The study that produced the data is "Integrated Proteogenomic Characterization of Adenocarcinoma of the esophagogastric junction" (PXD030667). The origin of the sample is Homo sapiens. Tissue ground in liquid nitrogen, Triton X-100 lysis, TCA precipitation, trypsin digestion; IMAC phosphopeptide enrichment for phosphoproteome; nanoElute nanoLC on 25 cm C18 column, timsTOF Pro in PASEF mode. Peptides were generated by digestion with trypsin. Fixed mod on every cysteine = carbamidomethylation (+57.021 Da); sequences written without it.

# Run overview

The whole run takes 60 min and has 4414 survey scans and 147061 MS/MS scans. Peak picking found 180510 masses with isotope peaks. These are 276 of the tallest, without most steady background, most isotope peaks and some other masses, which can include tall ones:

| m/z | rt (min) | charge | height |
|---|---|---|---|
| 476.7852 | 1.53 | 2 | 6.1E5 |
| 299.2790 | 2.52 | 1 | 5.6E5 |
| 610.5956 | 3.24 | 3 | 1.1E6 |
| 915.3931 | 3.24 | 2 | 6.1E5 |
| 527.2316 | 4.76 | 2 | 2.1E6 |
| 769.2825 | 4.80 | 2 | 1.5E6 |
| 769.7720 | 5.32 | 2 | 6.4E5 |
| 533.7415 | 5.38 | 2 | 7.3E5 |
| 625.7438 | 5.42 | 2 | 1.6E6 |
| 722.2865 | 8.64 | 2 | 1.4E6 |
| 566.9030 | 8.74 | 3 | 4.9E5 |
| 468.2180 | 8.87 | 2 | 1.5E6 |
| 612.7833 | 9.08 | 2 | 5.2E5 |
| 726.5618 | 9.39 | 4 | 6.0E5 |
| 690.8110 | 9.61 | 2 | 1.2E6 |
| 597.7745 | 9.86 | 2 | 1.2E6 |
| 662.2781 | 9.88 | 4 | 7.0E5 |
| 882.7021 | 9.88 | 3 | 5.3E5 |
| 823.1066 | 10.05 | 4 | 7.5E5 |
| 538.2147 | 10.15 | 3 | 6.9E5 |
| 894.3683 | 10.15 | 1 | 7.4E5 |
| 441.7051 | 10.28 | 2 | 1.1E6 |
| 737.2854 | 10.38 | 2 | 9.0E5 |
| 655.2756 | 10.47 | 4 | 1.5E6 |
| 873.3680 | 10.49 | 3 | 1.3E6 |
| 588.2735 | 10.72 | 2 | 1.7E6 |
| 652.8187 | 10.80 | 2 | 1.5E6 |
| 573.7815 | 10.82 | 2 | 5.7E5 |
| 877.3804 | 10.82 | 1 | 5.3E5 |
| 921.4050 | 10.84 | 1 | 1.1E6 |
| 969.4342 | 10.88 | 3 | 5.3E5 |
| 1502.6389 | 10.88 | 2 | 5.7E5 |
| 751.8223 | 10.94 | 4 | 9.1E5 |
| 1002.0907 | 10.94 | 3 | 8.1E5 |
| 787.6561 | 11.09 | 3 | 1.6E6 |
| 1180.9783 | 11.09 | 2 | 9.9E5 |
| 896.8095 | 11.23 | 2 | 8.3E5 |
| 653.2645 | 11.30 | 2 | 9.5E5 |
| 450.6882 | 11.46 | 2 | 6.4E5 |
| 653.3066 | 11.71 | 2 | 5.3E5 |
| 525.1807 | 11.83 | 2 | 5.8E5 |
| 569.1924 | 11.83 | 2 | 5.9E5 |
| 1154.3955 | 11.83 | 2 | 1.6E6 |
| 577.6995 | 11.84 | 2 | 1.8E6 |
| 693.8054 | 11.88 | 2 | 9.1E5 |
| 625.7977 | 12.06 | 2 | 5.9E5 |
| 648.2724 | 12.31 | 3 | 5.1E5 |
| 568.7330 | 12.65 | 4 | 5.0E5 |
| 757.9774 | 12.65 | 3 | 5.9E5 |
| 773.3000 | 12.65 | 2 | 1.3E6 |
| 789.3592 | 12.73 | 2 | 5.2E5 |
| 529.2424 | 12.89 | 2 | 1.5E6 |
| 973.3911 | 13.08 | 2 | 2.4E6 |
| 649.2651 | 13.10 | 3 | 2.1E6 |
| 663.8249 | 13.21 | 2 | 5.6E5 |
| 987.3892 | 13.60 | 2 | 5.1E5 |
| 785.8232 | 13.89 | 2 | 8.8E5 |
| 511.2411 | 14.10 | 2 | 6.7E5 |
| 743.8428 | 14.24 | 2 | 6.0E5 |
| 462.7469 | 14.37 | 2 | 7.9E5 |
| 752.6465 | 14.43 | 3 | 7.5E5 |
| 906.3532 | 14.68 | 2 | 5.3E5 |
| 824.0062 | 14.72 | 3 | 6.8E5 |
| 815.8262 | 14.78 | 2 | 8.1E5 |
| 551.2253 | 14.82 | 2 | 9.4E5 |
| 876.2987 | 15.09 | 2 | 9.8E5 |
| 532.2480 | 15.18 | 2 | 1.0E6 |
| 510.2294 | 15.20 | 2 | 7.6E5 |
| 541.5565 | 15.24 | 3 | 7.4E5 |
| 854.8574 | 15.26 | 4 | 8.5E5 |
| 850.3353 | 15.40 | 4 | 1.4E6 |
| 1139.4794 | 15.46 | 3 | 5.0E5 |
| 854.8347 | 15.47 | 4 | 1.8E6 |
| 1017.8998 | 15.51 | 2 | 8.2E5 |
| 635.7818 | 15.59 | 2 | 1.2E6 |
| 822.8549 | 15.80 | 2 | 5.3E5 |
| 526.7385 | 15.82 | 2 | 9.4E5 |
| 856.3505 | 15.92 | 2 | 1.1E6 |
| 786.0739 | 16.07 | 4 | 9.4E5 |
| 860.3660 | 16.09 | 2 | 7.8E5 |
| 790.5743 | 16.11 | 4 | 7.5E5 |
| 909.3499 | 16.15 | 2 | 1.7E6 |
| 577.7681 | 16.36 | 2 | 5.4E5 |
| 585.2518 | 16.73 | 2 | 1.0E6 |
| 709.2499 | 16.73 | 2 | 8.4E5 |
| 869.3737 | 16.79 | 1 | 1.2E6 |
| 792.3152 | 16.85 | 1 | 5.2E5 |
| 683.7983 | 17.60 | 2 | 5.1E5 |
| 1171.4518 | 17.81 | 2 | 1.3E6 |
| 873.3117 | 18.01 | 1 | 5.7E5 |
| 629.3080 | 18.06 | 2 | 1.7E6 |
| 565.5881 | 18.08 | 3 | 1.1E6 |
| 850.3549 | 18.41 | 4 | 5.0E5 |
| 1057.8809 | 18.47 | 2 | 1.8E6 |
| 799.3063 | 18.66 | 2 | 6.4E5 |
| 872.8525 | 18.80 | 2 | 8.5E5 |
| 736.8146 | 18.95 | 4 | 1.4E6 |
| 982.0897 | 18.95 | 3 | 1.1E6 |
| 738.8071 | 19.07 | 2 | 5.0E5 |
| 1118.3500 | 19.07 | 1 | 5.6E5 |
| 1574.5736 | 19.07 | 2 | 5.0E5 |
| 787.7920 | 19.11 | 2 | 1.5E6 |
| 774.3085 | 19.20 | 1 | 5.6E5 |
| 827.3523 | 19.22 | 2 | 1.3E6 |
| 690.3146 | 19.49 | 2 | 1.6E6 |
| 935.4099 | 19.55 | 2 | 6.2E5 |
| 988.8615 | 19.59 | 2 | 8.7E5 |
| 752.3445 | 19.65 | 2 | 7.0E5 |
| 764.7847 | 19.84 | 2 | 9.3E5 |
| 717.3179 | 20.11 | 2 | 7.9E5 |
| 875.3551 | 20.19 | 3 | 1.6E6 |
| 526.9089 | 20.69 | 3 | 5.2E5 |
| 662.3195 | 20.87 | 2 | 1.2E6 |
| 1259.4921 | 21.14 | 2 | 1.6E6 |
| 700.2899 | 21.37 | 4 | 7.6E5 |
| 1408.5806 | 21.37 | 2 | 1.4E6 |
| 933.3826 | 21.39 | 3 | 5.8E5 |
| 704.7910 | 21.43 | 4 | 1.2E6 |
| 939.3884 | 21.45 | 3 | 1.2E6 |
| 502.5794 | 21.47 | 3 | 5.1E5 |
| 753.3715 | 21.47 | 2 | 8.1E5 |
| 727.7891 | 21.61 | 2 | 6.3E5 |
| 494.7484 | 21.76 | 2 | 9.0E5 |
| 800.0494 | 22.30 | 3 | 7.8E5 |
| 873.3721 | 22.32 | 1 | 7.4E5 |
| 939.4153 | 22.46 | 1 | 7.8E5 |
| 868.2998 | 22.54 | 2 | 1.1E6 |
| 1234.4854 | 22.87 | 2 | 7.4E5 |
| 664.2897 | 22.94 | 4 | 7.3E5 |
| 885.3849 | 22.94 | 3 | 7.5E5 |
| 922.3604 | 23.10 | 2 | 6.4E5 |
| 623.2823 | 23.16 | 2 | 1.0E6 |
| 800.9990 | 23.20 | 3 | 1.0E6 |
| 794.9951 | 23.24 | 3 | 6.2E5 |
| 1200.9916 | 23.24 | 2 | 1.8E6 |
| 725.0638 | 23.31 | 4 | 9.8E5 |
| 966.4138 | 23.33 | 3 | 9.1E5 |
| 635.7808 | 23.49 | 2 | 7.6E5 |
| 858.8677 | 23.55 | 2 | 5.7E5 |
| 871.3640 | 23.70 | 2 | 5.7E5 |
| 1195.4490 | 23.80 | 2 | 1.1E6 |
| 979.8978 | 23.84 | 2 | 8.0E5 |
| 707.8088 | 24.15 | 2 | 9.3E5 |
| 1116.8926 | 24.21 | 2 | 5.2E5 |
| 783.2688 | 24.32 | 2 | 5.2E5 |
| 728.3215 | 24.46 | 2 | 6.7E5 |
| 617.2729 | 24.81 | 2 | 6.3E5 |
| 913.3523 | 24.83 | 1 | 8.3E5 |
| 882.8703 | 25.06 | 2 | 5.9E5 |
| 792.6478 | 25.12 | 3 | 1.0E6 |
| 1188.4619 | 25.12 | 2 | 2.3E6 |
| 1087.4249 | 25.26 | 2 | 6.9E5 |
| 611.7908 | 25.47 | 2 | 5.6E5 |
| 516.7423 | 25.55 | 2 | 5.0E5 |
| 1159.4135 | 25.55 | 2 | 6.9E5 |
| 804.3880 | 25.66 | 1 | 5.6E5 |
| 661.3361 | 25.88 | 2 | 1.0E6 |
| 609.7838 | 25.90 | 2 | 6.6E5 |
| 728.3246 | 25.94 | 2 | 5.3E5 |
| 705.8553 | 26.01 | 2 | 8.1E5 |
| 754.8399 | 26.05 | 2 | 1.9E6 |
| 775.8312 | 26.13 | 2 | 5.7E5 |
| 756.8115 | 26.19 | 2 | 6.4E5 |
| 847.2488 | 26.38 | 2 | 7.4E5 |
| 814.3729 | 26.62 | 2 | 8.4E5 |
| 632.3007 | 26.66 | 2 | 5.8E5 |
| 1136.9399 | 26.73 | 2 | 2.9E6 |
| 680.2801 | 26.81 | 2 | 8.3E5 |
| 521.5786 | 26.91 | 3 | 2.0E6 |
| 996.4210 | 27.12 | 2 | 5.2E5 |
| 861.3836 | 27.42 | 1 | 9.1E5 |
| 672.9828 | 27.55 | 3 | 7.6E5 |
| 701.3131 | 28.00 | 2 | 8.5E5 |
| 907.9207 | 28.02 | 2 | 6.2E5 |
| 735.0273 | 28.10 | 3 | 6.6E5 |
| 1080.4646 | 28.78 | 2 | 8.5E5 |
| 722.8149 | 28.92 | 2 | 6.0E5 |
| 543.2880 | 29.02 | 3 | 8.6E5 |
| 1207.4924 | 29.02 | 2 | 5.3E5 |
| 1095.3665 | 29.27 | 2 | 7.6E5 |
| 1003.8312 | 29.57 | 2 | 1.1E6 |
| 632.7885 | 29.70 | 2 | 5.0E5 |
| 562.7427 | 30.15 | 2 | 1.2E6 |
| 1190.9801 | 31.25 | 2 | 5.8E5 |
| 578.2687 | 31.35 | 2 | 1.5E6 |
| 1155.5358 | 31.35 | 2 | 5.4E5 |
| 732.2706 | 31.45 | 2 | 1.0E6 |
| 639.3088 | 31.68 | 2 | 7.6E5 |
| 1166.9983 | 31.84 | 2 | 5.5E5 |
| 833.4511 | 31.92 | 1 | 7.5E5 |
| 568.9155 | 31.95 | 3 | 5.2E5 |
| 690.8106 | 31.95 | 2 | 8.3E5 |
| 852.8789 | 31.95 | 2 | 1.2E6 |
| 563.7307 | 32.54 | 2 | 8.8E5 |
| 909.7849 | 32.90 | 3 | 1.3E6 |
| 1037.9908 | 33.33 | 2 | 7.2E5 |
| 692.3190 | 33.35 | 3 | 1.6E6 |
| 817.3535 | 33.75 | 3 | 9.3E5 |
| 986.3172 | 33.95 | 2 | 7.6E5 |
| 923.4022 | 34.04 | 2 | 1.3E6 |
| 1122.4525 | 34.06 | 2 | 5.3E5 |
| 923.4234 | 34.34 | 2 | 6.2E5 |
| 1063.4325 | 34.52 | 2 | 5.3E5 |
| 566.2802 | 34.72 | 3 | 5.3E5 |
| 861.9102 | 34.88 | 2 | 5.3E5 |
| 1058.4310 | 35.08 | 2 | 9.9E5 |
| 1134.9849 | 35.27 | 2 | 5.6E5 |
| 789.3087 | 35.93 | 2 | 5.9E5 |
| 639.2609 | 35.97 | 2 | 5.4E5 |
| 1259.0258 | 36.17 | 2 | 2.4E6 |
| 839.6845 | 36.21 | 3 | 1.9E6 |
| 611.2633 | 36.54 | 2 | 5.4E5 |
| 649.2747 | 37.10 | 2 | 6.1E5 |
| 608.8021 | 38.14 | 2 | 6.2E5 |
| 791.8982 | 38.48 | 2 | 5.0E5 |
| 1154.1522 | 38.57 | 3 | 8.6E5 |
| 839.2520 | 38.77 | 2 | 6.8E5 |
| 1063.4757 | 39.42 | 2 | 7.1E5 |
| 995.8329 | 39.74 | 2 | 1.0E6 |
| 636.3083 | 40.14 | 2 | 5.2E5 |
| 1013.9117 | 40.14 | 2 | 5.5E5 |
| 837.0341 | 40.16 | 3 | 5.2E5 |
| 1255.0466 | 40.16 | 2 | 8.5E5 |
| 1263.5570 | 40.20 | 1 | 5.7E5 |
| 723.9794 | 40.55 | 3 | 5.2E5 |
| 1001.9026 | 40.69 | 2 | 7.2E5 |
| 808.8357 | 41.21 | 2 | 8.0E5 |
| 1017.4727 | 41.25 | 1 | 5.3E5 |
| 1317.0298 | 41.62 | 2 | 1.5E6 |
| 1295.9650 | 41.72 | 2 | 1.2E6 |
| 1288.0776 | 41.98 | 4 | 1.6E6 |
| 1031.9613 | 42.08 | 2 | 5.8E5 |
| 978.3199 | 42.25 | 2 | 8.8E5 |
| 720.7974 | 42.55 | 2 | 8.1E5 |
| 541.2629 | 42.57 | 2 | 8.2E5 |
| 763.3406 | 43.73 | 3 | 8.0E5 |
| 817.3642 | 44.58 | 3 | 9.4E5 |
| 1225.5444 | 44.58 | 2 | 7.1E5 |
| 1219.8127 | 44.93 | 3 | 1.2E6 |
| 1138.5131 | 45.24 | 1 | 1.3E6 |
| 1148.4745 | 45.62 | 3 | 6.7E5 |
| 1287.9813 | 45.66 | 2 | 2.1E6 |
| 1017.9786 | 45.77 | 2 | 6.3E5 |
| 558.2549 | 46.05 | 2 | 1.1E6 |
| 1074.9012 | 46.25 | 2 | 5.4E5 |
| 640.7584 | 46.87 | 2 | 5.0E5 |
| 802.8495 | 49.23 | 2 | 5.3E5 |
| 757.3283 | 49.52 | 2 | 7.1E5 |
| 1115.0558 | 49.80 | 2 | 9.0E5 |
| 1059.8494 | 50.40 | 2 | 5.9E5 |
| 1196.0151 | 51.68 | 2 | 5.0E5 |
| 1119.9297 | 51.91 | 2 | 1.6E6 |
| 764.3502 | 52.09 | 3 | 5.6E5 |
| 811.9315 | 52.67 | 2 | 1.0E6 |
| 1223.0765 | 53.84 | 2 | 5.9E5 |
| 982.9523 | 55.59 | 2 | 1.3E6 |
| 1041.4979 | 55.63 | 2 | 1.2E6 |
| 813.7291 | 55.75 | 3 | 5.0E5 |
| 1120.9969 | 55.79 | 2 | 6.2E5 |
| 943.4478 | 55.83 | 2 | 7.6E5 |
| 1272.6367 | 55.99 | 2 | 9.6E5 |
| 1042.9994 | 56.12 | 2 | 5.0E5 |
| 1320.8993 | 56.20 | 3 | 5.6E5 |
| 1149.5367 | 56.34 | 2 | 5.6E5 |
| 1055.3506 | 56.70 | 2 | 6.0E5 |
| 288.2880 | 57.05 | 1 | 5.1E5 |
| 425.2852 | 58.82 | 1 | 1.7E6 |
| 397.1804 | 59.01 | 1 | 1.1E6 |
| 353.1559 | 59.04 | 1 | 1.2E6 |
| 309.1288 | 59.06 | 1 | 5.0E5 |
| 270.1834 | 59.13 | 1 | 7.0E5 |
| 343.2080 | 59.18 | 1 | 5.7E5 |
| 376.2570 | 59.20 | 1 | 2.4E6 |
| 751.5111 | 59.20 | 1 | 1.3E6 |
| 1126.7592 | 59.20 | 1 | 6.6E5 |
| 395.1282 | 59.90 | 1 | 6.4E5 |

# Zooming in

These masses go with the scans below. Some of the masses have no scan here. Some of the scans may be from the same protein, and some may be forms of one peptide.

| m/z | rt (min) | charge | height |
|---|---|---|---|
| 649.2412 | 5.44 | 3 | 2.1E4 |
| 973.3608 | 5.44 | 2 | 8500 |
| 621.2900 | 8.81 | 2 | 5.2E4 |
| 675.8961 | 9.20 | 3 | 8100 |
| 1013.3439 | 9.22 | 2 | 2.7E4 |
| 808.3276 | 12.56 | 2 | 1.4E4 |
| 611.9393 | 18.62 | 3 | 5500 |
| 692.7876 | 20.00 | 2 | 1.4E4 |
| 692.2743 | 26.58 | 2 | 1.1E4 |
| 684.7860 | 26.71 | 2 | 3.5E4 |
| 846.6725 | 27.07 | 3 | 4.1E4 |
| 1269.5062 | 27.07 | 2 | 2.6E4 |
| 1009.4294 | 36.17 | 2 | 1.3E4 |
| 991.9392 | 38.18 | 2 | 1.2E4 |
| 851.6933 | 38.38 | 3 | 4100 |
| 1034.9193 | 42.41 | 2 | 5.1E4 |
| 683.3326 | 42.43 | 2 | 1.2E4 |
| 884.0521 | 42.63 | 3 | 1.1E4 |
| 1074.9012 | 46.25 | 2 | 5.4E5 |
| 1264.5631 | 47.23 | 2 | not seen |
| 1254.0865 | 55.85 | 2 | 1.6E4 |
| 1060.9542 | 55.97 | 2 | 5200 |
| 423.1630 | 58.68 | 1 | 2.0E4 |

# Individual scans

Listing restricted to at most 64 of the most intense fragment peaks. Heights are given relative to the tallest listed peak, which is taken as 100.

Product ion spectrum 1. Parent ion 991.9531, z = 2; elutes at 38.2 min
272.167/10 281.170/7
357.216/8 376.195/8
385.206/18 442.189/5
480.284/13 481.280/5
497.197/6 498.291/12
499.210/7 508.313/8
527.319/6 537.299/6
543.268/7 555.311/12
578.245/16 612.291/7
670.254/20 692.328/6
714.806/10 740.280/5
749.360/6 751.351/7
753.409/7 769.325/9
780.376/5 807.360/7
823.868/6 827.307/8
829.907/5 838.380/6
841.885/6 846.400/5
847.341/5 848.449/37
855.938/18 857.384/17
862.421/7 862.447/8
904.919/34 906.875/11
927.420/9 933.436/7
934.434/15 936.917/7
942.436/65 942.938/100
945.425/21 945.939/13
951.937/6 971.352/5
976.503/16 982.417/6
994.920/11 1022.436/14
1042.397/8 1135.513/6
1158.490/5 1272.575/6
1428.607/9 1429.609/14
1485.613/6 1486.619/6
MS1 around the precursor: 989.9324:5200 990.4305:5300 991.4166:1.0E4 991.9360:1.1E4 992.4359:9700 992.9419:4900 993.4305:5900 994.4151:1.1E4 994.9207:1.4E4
Labelled peaks: y2 at 272.17, y6 at 670.25, y7 at 769.33, y14 at 1428.61, y14++ at 714.81, y15 at 1485.61, y18++ at 904.92, b4 at 385.21, b5 at 498.29, b6 at 555.31, y18-H3PO4++ at 855.94, b5-H2O at 480.28, b6-H2O at 537.30, a6 at 527.32, y14 isotope at 1429.61, y15 isotope at 1486.62
Best candidate: SSPLLGPSSTSEAVGSSS[Phospho]PR
Confidence in the match: 60%
Close rivals: SSPLLGPSSTSEAVGS[Phospho]SSPR, 15%; SSPLLGPSSTSEAVGSS[Phospho]SPR, 15%
The site of the modification is ambiguous.

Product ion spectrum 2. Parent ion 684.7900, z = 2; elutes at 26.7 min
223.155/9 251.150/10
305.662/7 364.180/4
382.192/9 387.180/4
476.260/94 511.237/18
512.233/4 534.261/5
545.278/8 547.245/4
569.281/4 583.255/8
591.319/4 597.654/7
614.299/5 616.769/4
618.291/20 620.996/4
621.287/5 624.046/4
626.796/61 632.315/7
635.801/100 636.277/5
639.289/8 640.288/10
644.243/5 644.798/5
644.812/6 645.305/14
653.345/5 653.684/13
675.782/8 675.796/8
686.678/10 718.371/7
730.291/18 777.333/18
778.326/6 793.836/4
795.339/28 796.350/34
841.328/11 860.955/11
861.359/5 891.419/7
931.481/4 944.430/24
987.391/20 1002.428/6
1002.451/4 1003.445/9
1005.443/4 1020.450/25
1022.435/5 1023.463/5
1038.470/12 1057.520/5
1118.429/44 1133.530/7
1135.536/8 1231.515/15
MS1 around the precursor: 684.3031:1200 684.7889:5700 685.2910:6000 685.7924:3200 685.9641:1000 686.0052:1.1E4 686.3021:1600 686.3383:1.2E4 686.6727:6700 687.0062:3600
Labelled peaks: y4 at 476.26, y6 at 730.29, y8 at 987.39, y9 at 1118.43, y10 at 1231.52, b2 at 251.15, b3 at 382.19, b4 at 511.24, b5 at 639.29, y5-H3PO4 at 545.28, y6-H3PO4 at 632.32, y7-NH3 at 841.33, y9-H3PO4 at 1020.45, y10-H3PO4 at 1133.53, b3-H2O at 364.18, b7-H3PO4 at 795.34, a2 at 223.16, parent-H3PO4++ at 635.80, parent-H2O++ at 675.78
Best candidate: HLMEQSS[Phospho]PGFR
Confidence in the match: 90%
Close rivals: HLMEQS[Phospho]SPGFR, 5%
The site of the modification is ambiguous.

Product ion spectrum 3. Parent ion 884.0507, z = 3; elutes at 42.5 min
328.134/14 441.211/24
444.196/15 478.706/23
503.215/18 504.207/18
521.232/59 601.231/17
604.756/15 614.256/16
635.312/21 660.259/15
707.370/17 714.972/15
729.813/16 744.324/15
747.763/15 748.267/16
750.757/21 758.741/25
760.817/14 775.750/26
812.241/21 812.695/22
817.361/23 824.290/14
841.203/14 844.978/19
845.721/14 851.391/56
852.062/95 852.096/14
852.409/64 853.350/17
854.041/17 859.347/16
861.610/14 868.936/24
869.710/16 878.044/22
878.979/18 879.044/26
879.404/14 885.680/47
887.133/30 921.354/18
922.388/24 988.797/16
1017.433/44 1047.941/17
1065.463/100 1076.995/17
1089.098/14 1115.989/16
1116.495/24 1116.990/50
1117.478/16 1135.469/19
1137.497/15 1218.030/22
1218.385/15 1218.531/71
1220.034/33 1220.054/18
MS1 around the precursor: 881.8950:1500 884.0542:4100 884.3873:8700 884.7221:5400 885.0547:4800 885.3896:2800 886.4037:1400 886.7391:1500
Labelled peaks: none made
Best candidate: not identified

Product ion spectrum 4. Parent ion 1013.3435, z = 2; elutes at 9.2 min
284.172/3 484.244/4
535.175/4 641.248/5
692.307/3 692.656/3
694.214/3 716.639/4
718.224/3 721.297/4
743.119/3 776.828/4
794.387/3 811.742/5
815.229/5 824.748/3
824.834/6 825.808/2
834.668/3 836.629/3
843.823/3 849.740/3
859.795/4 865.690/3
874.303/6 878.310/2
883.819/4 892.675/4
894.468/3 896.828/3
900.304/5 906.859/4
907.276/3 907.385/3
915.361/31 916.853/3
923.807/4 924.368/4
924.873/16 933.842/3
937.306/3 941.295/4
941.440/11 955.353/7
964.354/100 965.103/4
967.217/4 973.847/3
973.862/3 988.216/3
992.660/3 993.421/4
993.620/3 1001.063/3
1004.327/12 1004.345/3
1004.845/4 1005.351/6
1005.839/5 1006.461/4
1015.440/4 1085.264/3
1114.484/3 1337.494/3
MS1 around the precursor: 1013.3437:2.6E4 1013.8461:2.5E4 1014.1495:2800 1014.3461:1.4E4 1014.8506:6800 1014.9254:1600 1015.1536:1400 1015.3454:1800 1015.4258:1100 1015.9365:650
Labelled peaks: y2 at 284.17, y4 at 484.24, y8 at 941.44, y12 at 1337.49, y16++ at 874.30, b10 at 1085.26, y7-H2O at 794.39, b8-H3PO4 at 815.23, parent-H3PO4++ at 964.35, parent-H2O++ at 1004.35, parent-NH3++ at 1004.85, parent-NH3++ isotope at 1005.35
Best candidate: YDEGS[Phospho]GGS[Phospho]GDEGRDEAHK
Confidence in the match: 85%
Close rivals: Y[Phospho]DEGSGGS[Phospho]GDEGRDEAHK, 5%
The site of the modification is ambiguous.

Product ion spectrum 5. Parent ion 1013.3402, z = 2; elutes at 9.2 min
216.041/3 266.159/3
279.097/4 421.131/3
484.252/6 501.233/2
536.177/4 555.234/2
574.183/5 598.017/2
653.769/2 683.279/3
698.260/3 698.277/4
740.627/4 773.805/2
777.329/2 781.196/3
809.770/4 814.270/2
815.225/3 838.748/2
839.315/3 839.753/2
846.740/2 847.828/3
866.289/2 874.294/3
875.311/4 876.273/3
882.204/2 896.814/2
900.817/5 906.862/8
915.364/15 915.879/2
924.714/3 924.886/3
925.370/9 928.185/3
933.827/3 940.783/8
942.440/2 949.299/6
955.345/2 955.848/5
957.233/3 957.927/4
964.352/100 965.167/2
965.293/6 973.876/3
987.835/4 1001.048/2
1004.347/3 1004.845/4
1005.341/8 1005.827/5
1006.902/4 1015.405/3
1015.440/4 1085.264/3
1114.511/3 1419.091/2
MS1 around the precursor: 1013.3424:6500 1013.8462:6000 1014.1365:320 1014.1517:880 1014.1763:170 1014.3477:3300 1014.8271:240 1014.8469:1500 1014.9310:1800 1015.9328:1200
The same precursor as scan 4 and at about the same time. Recurring here: that scan's b10, y4 and y16++.
Labelled peaks: y4 at 484.25, y15++ at 809.77, y16++ at 874.29, b2 at 279.10, b10 at 1085.26, y2-H2O at 266.16, b8-H3PO4 at 815.23, parent-H3PO4++ at 964.35, parent-H2O++ at 1004.35, parent-NH3++ at 1004.85, parent-NH3++ isotope at 1005.34
Best candidate: YDEGS[Phospho]GGS[Phospho]GDEGRDEAHK
Confidence in the match: 90%

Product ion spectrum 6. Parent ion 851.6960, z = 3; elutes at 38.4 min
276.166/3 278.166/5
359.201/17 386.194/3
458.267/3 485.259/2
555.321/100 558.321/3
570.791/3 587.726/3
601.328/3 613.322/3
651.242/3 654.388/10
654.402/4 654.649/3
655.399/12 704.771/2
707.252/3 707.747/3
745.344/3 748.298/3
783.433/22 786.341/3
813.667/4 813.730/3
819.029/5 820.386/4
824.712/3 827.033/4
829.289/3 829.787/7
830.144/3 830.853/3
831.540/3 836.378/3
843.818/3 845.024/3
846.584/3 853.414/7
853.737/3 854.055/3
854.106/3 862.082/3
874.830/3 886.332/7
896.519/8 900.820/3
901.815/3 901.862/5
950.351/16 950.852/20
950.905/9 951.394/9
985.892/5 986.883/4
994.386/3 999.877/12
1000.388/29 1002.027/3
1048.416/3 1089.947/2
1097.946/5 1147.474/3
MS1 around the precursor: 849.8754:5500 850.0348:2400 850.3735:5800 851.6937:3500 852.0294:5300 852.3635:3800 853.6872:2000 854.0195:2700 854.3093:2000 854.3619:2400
Labelled peaks: y3 at 359.20, y4 at 458.27, y5 at 555.32, y5++ at 278.17, y6 at 654.39, y7 at 783.43, y8 at 896.52, y10++ at 570.79, b13++ at 707.25, b15++ at 829.29, b17++ at 950.35, b18++ at 999.88, b19++ at 1048.42, b20++ at 1097.95, y19-H2O++ at 1089.95, b18-H3PO4++ at 950.91, parent-H3PO4+++ at 819.03, b13++ isotope at 707.75, b17++ isotope at 950.85
Best candidate: VADAKGDSES[Phospho]EEDEDLEVPVPSR
Confidence in the match: 50%
Close rivals: VADAKGDS[Phospho]ESEEDEDLEVPVPSR, 40%
The site of the modification is ambiguous.

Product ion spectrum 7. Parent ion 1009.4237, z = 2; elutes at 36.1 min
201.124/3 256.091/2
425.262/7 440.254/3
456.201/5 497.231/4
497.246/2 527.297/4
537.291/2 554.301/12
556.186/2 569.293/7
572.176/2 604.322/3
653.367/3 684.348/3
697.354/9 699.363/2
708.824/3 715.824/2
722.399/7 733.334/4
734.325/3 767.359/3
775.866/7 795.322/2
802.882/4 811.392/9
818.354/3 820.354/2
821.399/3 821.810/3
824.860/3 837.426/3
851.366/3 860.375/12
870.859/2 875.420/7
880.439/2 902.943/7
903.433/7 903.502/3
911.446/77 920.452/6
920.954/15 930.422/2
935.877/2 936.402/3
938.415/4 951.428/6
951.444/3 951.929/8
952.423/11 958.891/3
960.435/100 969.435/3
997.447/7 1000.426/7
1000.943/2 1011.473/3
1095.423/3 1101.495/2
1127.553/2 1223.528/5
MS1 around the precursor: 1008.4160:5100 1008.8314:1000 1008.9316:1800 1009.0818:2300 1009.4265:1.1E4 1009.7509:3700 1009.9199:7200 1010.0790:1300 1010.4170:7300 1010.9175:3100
Labelled peaks: y3 at 425.26, y4 at 554.30, y5 at 653.37, y6 at 820.35, y8 at 1095.42, y9 at 1223.53, y15++ at 958.89, b2 at 201.12, b7 at 795.32, y6-H3PO4 at 722.40, y7-H3PO4 at 837.43, y8-H3PO4 at 997.45, y13-H3PO4++ at 824.86, y14-H3PO4++ at 860.38, b5-H3PO4 at 456.20, b6-H3PO4 at 569.29, b7-H3PO4 at 697.35, parent-H3PO4++ at 960.44, parent-H2O++ at 1000.43
Best candidate: TVAS[Phospho]DLQKCDS[Phospho]VEHLR
Confidence in the match: 99%

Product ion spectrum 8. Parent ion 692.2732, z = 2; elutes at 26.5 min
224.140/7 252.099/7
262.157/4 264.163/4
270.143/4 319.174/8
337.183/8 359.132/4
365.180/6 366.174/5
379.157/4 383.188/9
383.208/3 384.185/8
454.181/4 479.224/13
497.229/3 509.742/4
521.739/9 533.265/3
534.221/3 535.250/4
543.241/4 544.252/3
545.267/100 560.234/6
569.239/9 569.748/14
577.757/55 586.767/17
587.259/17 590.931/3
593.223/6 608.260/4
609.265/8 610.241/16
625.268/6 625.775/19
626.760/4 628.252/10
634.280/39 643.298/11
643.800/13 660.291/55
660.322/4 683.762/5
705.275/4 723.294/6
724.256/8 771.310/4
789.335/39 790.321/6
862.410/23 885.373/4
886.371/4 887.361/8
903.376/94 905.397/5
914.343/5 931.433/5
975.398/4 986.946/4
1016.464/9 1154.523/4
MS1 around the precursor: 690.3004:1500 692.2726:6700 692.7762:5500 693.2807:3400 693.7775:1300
Labelled peaks: y3 at 319.17, y5 at 545.27, y6 at 660.29, y7 at 789.34, y8 at 903.38, y9 at 1016.46, b6 at 724.26, y8-H2O at 885.37, y10-H3PO4++ at 543.24, y11-H3PO4++ at 586.77, b4-H3PO4 at 383.19, b5-H3PO4 at 497.23, parent-NH3++ at 683.76, y8-H2O isotope at 886.37
Best candidate: [Acetyl]-ASS[Phospho]LNEDPEGSR
Confidence in the match: 75%
Close rivals: [Acetyl]-AS[Phospho]SLNEDPEGSR, 25%
The site of the modification is ambiguous.

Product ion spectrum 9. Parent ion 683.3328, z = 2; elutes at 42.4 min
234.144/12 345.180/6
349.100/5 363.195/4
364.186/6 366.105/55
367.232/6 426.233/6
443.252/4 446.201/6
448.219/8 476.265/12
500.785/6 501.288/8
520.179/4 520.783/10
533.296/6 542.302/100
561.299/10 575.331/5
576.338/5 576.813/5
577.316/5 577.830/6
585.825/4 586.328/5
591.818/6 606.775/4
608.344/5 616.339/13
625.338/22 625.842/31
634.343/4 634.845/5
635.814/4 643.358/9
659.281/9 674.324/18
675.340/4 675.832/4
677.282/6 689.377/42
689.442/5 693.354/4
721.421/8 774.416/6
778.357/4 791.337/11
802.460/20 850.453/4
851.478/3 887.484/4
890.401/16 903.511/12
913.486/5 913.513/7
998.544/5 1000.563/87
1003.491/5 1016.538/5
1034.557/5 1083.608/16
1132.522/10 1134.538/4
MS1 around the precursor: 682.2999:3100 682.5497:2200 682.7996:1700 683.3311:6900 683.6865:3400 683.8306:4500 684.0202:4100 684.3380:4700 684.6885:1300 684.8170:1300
Labelled peaks: y2 at 234.14, y4 at 476.27, y5 at 575.33, y6 at 689.38, y7 at 802.46, y8 at 903.51, y9 at 1000.56, y9++ at 500.79, b3 at 366.11, b6 at 677.28, b7 at 791.34, b8 at 890.40, b9 at 1003.49, b10 at 1132.52, y3-H2O at 345.18, y8-H2O++ at 443.25, y10-H3PO4 at 1083.61, y10-H3PO4++ at 542.30, y11-H3PO4++ at 585.83, b6-H2O at 659.28, b7-H3PO4 at 693.35, b10-H3PO4 at 1034.56, parent-H3PO4++ at 634.34, parent-H2O++ at 674.32, internal PTIN at 426.23, y11-H3PO4++ isotope at 586.33, parent-H3PO4++ isotope at 634.85
Best candidate: PST[Phospho]PTINVLESK
Confidence in the match: 95%

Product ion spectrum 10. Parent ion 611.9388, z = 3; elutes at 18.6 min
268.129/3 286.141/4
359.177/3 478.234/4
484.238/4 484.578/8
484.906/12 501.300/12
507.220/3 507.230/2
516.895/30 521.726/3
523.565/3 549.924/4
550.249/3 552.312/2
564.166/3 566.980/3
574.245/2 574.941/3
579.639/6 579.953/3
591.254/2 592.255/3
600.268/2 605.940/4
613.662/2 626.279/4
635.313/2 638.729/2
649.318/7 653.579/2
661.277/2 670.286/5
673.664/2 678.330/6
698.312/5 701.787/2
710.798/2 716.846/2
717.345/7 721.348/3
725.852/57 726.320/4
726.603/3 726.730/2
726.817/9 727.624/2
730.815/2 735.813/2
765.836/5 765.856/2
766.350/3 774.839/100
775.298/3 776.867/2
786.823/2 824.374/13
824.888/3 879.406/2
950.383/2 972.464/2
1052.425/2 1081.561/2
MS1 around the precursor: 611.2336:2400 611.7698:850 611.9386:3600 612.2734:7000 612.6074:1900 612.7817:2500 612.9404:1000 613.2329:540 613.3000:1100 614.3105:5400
Labelled peaks: y4 at 501.30, y8 at 879.41, y9++ at 521.73, y14++ at 726.32, y15++ at 774.84, y15+++ at 516.90, y16++ at 824.37, b3 at 286.14, y10-H3PO4 at 1081.56, y15-H3PO4++ at 725.85, y15-H2O++ at 765.84, b3-H2O at 268.13, parent-H2O+++ at 605.94, internal PGGSAH at 507.23
Best candidate: GEVPGGSAHYGGPS[Phospho]PEKK
Confidence in the match: 90%

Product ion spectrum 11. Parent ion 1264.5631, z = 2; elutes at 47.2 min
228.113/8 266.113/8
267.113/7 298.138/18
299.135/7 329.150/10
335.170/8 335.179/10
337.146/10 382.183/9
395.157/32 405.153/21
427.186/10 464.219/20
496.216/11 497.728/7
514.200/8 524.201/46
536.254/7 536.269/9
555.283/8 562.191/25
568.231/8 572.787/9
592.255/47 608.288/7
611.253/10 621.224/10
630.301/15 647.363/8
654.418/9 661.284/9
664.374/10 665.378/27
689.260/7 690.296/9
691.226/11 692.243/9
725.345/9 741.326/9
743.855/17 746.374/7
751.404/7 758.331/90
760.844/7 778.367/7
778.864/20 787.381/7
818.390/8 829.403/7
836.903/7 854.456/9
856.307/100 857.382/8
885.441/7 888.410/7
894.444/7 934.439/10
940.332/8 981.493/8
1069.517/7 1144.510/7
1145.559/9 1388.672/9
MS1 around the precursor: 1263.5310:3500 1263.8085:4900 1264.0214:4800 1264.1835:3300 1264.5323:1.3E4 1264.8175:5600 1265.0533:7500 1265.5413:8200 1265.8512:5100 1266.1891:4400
Labelled peaks: y5 at 592.26, y7 at 856.31, b6 at 664.37, b7 at 751.40, b9 at 981.49, b13++ at 743.86, b14++ at 787.38, b15++ at 836.90, b16++ at 885.44, y6-H3PO4 at 661.28, y7-H3PO4 at 758.33, b14-H2O++ at 778.37, b14-NH3++ at 778.86, internal PAE at 298.14, internal PS[Phospho]PAE at 562.19, internal PS[Phospho]PAEE at 691.23
Best candidate: KPLSTHSTEYNLDSVPS[Phospho]PAEEF
Confidence in the match: 90%

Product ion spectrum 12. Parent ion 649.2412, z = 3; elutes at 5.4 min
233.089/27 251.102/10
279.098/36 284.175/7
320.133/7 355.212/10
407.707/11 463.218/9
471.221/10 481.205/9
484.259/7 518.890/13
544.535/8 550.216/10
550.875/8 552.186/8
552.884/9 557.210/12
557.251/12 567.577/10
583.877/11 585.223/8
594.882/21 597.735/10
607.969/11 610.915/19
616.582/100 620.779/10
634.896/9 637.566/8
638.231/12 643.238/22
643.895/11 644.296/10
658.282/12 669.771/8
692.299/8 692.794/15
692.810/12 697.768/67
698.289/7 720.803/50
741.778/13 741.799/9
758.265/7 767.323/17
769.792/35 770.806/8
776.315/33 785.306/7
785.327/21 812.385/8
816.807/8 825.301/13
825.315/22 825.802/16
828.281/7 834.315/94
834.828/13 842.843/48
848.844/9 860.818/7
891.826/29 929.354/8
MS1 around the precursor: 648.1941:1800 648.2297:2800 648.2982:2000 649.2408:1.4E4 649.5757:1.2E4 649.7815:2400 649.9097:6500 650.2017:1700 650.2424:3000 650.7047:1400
Compared with scan 5, this peptide measures about 79.96 Da lighter. Shared peaks include scan 5's b2 and y4. Shifted by that mass, divided by the ion's charge: that scan's y15++ to 769.79, y16++ to 834.32.
Labelled peaks: y2 at 284.18, y3 at 355.21, y4 at 484.26, y7 at 812.39, y8++ at 471.22, y10++ at 557.25, y13++ at 697.77, y15++ at 769.79, y16++ at 834.32, y17++ at 891.83, b2 at 279.10, b5 at 552.19, y14-H3PO4++ at 692.30, y15-H3PO4++ at 720.80, y16-H3PO4++ at 785.33, y16-H2O++ at 825.32, y16-NH3++ at 825.80, y17-H3PO4++ at 842.84, a2 at 251.10, parent-H3PO4+++ at 616.58, parent-H2O+++ at 643.24
Best candidate: YDEGSGGS[Phospho]GDEGRDEAHK
Confidence in the match: 95%

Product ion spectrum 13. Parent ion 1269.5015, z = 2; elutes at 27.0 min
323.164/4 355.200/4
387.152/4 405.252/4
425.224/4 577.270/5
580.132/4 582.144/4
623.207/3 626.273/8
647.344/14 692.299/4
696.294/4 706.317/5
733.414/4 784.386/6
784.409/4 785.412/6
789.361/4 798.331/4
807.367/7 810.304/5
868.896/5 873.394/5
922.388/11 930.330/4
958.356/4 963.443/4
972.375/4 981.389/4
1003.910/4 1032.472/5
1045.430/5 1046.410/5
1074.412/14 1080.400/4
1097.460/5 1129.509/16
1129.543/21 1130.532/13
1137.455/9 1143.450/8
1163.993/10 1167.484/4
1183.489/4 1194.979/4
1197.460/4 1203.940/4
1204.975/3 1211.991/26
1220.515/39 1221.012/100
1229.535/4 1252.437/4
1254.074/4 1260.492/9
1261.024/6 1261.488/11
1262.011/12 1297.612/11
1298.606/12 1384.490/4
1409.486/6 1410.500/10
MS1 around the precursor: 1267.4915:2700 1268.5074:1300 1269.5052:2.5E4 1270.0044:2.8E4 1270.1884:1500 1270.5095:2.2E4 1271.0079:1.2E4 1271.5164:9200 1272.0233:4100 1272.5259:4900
Labelled peaks: y4 at 577.27, y5 at 706.32, y6 at 807.37, y8 at 1032.47, y9 at 1129.54, y11 at 1297.61, y17++ at 922.39, y21++ at 1137.46, b11 at 1074.41, b14 at 1409.49, b19++ at 981.39, y6-H2O at 789.36, y17-H3PO4++ at 873.39, b12-H3PO4 at 1143.45, b19-H2O++ at 972.38, a11 at 1046.41, parent-H3PO4++ at 1220.52, parent-H2O++ at 1260.49, parent-NH3++ at 1261.02, parent-H3PO4++ isotope at 1221.01, y11 isotope at 1298.61
Best candidate: YTGEEDGAGGHS[Phospho]PAPPQTEECLR
Confidence in the match: 90%

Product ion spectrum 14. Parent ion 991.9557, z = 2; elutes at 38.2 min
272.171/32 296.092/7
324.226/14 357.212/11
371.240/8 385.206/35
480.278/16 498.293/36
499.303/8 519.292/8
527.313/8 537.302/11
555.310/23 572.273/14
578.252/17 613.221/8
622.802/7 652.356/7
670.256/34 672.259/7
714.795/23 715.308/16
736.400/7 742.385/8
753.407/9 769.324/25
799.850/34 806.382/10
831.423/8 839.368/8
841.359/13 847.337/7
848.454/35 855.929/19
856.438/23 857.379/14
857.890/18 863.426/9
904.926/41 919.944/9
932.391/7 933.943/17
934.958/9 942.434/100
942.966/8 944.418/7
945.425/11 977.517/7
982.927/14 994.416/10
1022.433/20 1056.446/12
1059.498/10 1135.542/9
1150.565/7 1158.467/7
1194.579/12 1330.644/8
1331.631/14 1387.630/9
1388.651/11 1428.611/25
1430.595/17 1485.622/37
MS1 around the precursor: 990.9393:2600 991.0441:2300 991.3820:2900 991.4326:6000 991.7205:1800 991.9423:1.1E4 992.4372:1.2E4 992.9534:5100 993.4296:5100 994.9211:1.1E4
Labelled peaks: y2 at 272.17, y6 at 670.26, y7 at 769.32, y10 at 1056.45, y14 at 1428.61, y14++ at 714.80, y15 at 1485.62, y16++ at 799.85, y18++ at 904.93, b4 at 385.21, b5 at 498.29, b6 at 555.31, b7 at 652.36, y6-H3PO4 at 572.27, y8-H3PO4 at 742.39, y11-H3PO4 at 1059.50, y14-H3PO4 at 1330.64, y15-H3PO4 at 1387.63, y18-H3PO4++ at 855.93, b5-H2O at 480.28, b6-H2O at 537.30, a4 at 357.21, parent-H3PO4++ at 942.97, internal PLL at 324.23, y18-H3PO4++ isotope at 856.44
Best candidate: SSPLLGPSSTSEAVGSSS[Phospho]PR
Confidence in the match: 75%
Close rivals: SSPLLGPSSTSEAVGS[Phospho]SSPR, 15%; SSPLLGPSSTSEAVGSS[Phospho]SPR, 10%
The site of the modification is ambiguous.

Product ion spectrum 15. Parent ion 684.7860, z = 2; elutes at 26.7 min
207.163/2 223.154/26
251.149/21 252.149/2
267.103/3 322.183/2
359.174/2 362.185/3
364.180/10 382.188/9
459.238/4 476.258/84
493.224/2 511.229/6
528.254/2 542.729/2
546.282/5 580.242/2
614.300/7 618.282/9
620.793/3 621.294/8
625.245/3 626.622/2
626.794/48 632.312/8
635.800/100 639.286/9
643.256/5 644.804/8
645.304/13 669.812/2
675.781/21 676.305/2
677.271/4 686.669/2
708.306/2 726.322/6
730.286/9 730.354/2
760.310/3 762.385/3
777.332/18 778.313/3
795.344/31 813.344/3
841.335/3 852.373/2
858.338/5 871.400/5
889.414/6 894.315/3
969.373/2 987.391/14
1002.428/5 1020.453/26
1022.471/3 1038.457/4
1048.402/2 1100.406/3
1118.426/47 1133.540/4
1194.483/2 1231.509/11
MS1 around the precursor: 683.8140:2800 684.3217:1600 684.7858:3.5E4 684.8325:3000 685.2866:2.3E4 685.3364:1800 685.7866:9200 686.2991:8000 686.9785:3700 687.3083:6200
The same precursor as scan 2 and at about the same time. Recurring here: that scan's b3, b4, b5, y4, y6, y8, y9 and y10.
Labelled peaks: y2 at 322.18, y4 at 476.26, y5 at 643.26, y6 at 730.29, y7 at 858.34, y8 at 987.39, y9 at 1118.43, y10 at 1231.51, b2 at 251.15, b3 at 382.19, b4 at 511.23, b5 at 639.29, b6 at 726.32, y3-NH3 at 362.19, y4-NH3 at 459.24, y5-H2O at 625.25, y6-H3PO4 at 632.31, y8-H3PO4 at 889.41, y8-H2O at 969.37, y9-H3PO4 at 1020.45, y9-H2O at 1100.41, y10-H3PO4 at 1133.54, b3-H2O at 364.18, b4-H2O at 493.22, b6-H2O at 708.31, b7-H3PO4 at 795.34, a2 at 223.15, parent-H3PO4++ at 635.80, parent-H2O++ at 675.78
Best candidate: HLMEQSS[Phospho]PGFR
Confidence in the match: 99%

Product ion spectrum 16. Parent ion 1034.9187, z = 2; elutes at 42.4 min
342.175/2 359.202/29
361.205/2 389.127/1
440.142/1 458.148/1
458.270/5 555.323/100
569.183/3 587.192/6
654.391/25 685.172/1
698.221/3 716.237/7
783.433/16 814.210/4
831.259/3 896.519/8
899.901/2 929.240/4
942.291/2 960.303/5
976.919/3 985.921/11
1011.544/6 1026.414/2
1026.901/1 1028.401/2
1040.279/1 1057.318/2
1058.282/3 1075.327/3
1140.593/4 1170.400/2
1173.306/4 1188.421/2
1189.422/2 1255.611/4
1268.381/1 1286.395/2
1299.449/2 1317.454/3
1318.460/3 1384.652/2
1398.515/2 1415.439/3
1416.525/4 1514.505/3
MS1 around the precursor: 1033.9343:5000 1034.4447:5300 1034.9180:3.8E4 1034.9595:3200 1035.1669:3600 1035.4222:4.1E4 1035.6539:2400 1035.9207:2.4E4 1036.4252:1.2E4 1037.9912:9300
Labelled peaks: y3 at 359.20, y4 at 458.27, y5 at 555.32, y6 at 654.39, y7 at 783.43, y8 at 896.52, y9 at 1011.54, y10 at 1140.59, y11 at 1255.61, y12 at 1384.65, b4 at 389.13, b6 at 685.17, b7 at 814.21, b8 at 929.24, b9 at 1058.28, b10 at 1173.31, b11 at 1286.40, b12 at 1415.44, b13 at 1514.51, y3-NH3 at 342.18, y16-H3PO4++ at 899.90, b5-H3PO4 at 458.15, b6-H3PO4 at 587.19, b7-H3PO4 at 716.24, b8-H3PO4 at 831.26, b9-H3PO4 at 960.30, b9-H2O at 1040.28, b10-H3PO4 at 1075.33, b11-H3PO4 at 1188.42, b11-H2O at 1268.38, b12-H3PO4 at 1317.45, b13-H3PO4 at 1416.53, parent-H3PO4++ at 985.92, b11-H3PO4 isotope at 1189.42, b12-H3PO4 isotope at 1318.46
Best candidate: GDSES[Phospho]EEDEDLEVPVPSR
Confidence in the match: 90%
Close rivals: GDS[Phospho]ESEEDEDLEVPVPSR, 10%
The site of the modification is ambiguous.

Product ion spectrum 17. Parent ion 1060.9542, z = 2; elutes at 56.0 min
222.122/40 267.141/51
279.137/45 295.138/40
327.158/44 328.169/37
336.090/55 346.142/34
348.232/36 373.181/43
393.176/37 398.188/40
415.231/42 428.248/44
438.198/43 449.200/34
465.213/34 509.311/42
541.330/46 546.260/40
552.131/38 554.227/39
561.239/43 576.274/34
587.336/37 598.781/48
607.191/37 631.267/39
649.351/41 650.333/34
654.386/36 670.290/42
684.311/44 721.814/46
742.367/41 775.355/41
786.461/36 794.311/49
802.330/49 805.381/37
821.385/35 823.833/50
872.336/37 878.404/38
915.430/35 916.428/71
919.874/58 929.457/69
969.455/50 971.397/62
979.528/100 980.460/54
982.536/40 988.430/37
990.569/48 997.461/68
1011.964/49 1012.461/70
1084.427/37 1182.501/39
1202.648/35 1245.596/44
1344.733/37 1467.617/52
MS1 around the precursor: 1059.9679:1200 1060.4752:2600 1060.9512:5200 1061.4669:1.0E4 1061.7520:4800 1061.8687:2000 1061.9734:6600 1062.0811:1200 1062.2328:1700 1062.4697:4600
Labelled peaks: none made
Best candidate: none found

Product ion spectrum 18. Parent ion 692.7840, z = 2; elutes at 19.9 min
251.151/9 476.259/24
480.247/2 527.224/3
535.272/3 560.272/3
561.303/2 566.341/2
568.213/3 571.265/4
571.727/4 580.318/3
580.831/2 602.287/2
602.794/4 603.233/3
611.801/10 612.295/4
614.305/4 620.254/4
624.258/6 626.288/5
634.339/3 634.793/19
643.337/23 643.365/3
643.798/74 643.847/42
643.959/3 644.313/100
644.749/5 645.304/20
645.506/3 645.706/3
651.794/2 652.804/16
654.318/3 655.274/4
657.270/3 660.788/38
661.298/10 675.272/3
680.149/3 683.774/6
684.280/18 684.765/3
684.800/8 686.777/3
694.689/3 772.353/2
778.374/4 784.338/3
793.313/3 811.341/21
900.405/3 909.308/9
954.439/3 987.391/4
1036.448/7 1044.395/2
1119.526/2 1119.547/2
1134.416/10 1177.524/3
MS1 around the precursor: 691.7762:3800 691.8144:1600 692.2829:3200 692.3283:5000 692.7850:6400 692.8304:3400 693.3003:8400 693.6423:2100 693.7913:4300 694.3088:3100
Against scan 2, this peptide measures about 15.99 Da heavier. Recurring here: that scan's b2, y4 and y8. Moved by the same mass: that scan's b4 to 527.22, b5 to 655.27, y9 to 1134.42.
Labelled peaks: y4 at 476.26, y8 at 987.39, y9 at 1134.42, y10++ at 624.26, b2 at 251.15, b4 at 527.22, b5 at 655.27, b7 at 909.31, y9-H3PO4 at 1036.45, b7-H3PO4 at 811.34, parent-H3PO4++ at 643.80, parent-CH4SO++ at 660.79, parent-H2O++ at 683.77, parent-NH3++ at 684.28
Best candidate: HLM[Oxidation]EQSS[Phospho]PGFR
Confidence in the match: 65%
Close rivals: HLM[Oxidation]EQS[Phospho]SPGFR, 35%
The site of the modification is ambiguous.

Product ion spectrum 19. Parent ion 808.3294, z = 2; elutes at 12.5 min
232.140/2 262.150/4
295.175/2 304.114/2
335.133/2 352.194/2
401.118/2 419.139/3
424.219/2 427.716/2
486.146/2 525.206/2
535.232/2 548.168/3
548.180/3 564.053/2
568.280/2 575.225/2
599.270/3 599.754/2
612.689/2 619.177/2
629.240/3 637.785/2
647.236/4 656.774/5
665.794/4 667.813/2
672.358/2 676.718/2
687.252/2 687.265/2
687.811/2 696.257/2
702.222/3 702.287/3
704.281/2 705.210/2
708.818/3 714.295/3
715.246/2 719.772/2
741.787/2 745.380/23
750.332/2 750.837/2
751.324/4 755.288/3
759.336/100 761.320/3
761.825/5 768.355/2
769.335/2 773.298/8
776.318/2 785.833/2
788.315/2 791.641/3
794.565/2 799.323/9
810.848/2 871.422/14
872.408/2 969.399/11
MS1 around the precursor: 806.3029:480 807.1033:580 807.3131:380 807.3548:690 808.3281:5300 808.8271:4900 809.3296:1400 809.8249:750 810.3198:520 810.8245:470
Labelled peaks: y2 at 262.15, y6 at 745.38, y8 at 969.40, y10++ at 599.27, y11++ at 656.77, y12++ at 714.30, b3 at 304.11, b4 at 419.14, b5 at 548.18, b7 at 704.28, y8-H3PO4 at 871.42, y13-H3PO4++ at 708.82, b6-H2O at 629.24, b8-H3PO4 at 773.30, parent-H3PO4++ at 759.34, parent-H2O++ at 799.32
Best candidate: TSDDEVGS[Phospho]PKEESR
Confidence in the match: 99%

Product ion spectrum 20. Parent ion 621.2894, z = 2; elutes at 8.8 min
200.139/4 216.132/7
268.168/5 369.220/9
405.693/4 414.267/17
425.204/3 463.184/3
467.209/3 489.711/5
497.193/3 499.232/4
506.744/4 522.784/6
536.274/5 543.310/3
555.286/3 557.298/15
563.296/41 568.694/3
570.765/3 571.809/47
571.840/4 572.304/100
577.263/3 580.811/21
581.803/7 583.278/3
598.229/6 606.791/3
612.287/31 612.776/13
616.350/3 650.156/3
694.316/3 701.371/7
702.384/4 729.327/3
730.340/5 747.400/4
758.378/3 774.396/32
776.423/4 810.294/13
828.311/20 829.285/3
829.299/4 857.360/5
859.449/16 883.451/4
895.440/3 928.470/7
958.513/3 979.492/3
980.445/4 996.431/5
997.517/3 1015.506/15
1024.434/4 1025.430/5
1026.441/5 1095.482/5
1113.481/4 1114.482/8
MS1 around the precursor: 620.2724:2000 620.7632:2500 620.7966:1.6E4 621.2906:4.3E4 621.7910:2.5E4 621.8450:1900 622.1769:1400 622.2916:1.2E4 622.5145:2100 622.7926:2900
Labelled peaks: y4 at 414.27, y5 at 543.31, y7 at 701.37, y9 at 859.45, y10 at 1026.44, y11 at 1113.48, b2 at 216.13, b6 at 598.23, b8 at 828.31, b9++ at 463.18, b10 at 1024.43, b11 at 1095.48, y2-H2O at 200.14, y10-H3PO4 at 928.47, y11-H3PO4 at 1015.51, b8-H3PO4 at 730.34, b8-H2O at 810.29, a10 at 996.43, parent-H3PO4++ at 572.30, parent-H2O++ at 612.29, parent-NH3++ at 612.78, b10 isotope at 1025.43
Best candidate: KSS[Phospho]GTGTEPVAK
Confidence in the match: 95%

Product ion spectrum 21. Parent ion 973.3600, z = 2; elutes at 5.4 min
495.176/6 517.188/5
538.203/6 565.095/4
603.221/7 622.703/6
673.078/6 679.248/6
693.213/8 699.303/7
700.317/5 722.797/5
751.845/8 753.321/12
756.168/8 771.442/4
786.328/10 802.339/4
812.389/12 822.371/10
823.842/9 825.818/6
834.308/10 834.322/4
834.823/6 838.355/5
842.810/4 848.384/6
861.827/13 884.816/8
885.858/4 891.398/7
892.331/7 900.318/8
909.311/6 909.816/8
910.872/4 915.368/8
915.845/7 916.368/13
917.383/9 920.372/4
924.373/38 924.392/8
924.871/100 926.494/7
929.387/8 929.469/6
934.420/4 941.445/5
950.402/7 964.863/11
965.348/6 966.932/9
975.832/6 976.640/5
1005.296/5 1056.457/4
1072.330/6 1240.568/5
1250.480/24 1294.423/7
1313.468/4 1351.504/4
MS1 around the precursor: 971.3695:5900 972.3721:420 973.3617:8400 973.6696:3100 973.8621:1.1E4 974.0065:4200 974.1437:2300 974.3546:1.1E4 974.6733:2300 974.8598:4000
Relative to scan 4, the neutral mass is about 79.97 Da lighter. Shared peaks include scan 4's y8. Moved by the same mass, divided by the ion's charge: that scan's b10 to 1005.30, y16++ to 834.32.
Labelled peaks: y7 at 812.39, y8 at 941.45, y9 at 1056.46, y16++ at 834.32, b10 at 1005.30, b17++ at 900.32, y16-NH3++ at 825.82, parent-H3PO4++ at 924.37, parent-NH3++ at 964.86, y16++ isotope at 834.82
Best candidate: YDEGSGGS[Phospho]GDEGRDEAHK
Confidence in the match: 65%
Close rivals: YDEGS[Phospho]GGSGDEGRDEAHK, 25%
The site of the modification is ambiguous.

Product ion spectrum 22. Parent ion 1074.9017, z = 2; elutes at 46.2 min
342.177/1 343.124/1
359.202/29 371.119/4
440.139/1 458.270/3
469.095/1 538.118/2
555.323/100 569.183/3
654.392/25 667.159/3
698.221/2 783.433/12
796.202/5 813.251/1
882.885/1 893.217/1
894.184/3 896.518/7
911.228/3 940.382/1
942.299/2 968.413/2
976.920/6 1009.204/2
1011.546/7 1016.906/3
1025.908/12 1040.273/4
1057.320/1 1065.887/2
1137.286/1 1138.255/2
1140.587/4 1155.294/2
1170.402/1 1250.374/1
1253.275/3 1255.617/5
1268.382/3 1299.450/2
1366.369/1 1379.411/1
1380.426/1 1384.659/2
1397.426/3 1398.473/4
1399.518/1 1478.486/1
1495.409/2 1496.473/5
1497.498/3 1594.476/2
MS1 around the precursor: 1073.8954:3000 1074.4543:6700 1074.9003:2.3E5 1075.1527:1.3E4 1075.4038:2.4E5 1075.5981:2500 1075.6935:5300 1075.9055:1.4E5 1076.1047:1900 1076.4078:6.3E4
Compared with scan 16, this peptide measures about 79.97 Da heavier. The peaks in common include scan 16's y5, y6, y7, y8, y9, y10, y11 and y12. Shifted by that mass: that scan's b4 to 469.10, b7 to 894.18, b8 to 1009.20, b9 to 1138.26, b10 to 1253.28.
Labelled peaks: y3 at 359.20, y4 at 458.27, y5 at 555.32, y6 at 654.39, y7 at 783.43, y8 at 896.52, y9 at 1011.55, y10 at 1140.59, y11 at 1255.62, y12 at 1384.66, b4 at 469.10, b7 at 894.18, b8 at 1009.20, b9 at 1138.26, b10 at 1253.28, b11 at 1366.37, b12 at 1495.41, b13 at 1594.48, y3-NH3 at 342.18, b4-H3PO4 at 371.12, b5-H3PO4 at 538.12, b6-H3PO4 at 667.16, b7-H3PO4 at 796.20, b8-H3PO4 at 911.23, b9-H3PO4 at 1040.27, b10-H3PO4 at 1155.29, b11-H3PO4 at 1268.38, b12-H3PO4 at 1397.43, parent-H3PO4++ at 1025.91, parent-H2O++ at 1065.89
Best candidate: GDS[Phospho]ES[Phospho]EEDEDLEVPVPSR
Confidence in the match: 99%

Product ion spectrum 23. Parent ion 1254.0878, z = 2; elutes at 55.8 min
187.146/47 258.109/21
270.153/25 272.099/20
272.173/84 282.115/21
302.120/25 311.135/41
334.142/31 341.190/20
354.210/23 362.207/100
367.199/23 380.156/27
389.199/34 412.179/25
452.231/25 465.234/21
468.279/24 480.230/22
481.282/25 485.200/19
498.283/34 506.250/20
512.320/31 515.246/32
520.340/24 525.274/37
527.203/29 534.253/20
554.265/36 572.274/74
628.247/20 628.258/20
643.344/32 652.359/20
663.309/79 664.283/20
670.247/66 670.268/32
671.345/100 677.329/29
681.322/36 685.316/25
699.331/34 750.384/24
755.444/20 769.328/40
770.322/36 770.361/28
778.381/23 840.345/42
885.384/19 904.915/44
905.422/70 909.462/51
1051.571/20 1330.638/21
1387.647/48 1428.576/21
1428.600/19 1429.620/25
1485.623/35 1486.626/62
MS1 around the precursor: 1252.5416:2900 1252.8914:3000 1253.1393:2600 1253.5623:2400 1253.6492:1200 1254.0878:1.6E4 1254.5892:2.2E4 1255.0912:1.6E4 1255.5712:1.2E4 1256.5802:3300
Labelled peaks: y2 at 272.17, y6 at 670.25, y7 at 769.33, y8 at 840.35, y14 at 1428.60, y15 at 1485.62, y18++ at 904.92, b3 at 362.21, b4 at 525.27, b6 at 699.33, b8 at 909.46, y3-H3PO4 at 341.19, y6-H3PO4 at 572.27, y7-H3PO4 at 671.35, y14-H3PO4 at 1330.64, y15-H3PO4 at 1387.65, b6-H2O at 681.32, b7-H2O at 778.38, a2 at 187.15, internal FYSS at 485.20, y18++ isotope at 905.42, y15 isotope at 1486.63
Best candidate: TLFYSSPLLGPSSTSEAVGSSS[Phospho]PR
Confidence in the match: 85%
Close rivals: something else, 15%

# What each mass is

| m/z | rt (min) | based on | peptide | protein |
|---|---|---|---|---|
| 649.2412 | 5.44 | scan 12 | YDEGSGGS[Phospho]GDEGRDEAHK | RECQL5 |
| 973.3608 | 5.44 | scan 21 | YDEGSGGS[Phospho]GDEGRDEAHK (site uncertain) | RECQL5 |
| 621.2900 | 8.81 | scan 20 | KSS[Phospho]GTGTEPVAK | AFTPH |
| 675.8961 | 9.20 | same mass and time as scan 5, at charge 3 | YDEGS[Phospho]GGS[Phospho]GDEGRDEAHK | RECQL5 |
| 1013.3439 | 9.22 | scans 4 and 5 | YDEGS[Phospho]GGS[Phospho]GDEGRDEAHK | RECQL5 |
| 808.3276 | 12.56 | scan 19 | TSDDEVGS[Phospho]PKEESR | AFTPH |
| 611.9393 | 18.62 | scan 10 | GEVPGGSAHYGGPS[Phospho]PEKK | RECQL5 |
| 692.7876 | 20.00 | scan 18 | HLM[Oxidation]EQSS[Phospho]PGFR (site uncertain) | PLEKHS1 |
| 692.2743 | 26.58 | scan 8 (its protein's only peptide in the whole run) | [Acetyl]-ASS[Phospho]LNEDPEGSR (site uncertain) | OARD1 (rests on one peptide) |
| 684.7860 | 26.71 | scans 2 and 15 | HLMEQSS[Phospho]PGFR | PLEKHS1 |
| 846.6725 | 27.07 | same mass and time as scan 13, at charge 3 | YTGEEDGAGGHS[Phospho]PAPPQTEECLR | RECQL5 |
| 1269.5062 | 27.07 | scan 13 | YTGEEDGAGGHS[Phospho]PAPPQTEECLR | RECQL5 |
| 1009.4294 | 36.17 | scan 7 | TVAS[Phospho]DLQKCDS[Phospho]VEHLR | SH3BP5L |
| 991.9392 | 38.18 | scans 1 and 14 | SSPLLGPSSTSEAVGSSS[Phospho]PR (site uncertain) | PLEKHS1 |
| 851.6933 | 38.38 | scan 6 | VADAKGDSES[Phospho]EEDEDLEVPVPSR (site uncertain) | PRKAR2A |
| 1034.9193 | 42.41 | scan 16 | GDSES[Phospho]EEDEDLEVPVPSR (site uncertain) | PRKAR2A |
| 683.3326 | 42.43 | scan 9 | PST[Phospho]PTINVLESK | EZH2 |
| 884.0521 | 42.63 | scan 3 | unknown | - |
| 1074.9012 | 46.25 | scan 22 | GDS[Phospho]ES[Phospho]EEDEDLEVPVPSR | PRKAR2A |
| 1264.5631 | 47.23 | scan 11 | KPLSTHSTEYNLDSVPS[Phospho]PAEEF | AFTPH |
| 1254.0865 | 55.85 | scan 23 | TLFYSSPLLGPSSTSEAVGSSS[Phospho]PR | PLEKHS1 |
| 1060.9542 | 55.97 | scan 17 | unknown | - |
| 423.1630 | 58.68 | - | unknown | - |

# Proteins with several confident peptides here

- Scans 1, 2, 14, 15, 18 and 23: 3 peptides of Pleckstrin homology domain-containing family S member 1 (PLEKHS1, Q5SXH7). These scans cover residues 149-172 and 179-189 of its 465 residues.
- Scans 4, 5, 10, 12, 13 and 21: 3 peptides of ATP-dependent DNA helicase Q5 (RECQL5, O94762). These scans cover residues 484-501, 714-731 and 804-826 of its 991 residues.
- Scans 6, 16 and 22: 2 peptides of cAMP-dependent protein kinase type II-alpha regulatory subunit (PRKAR2A, P13861). These scans cover residues 71-93 of its 404 residues.
- Scans 11, 19 and 20: 3 peptides of Aftiphilin (AFTPH, Q6ULP2). These scans cover residues 210-231, 375-388 and 516-527 of its 936 residues.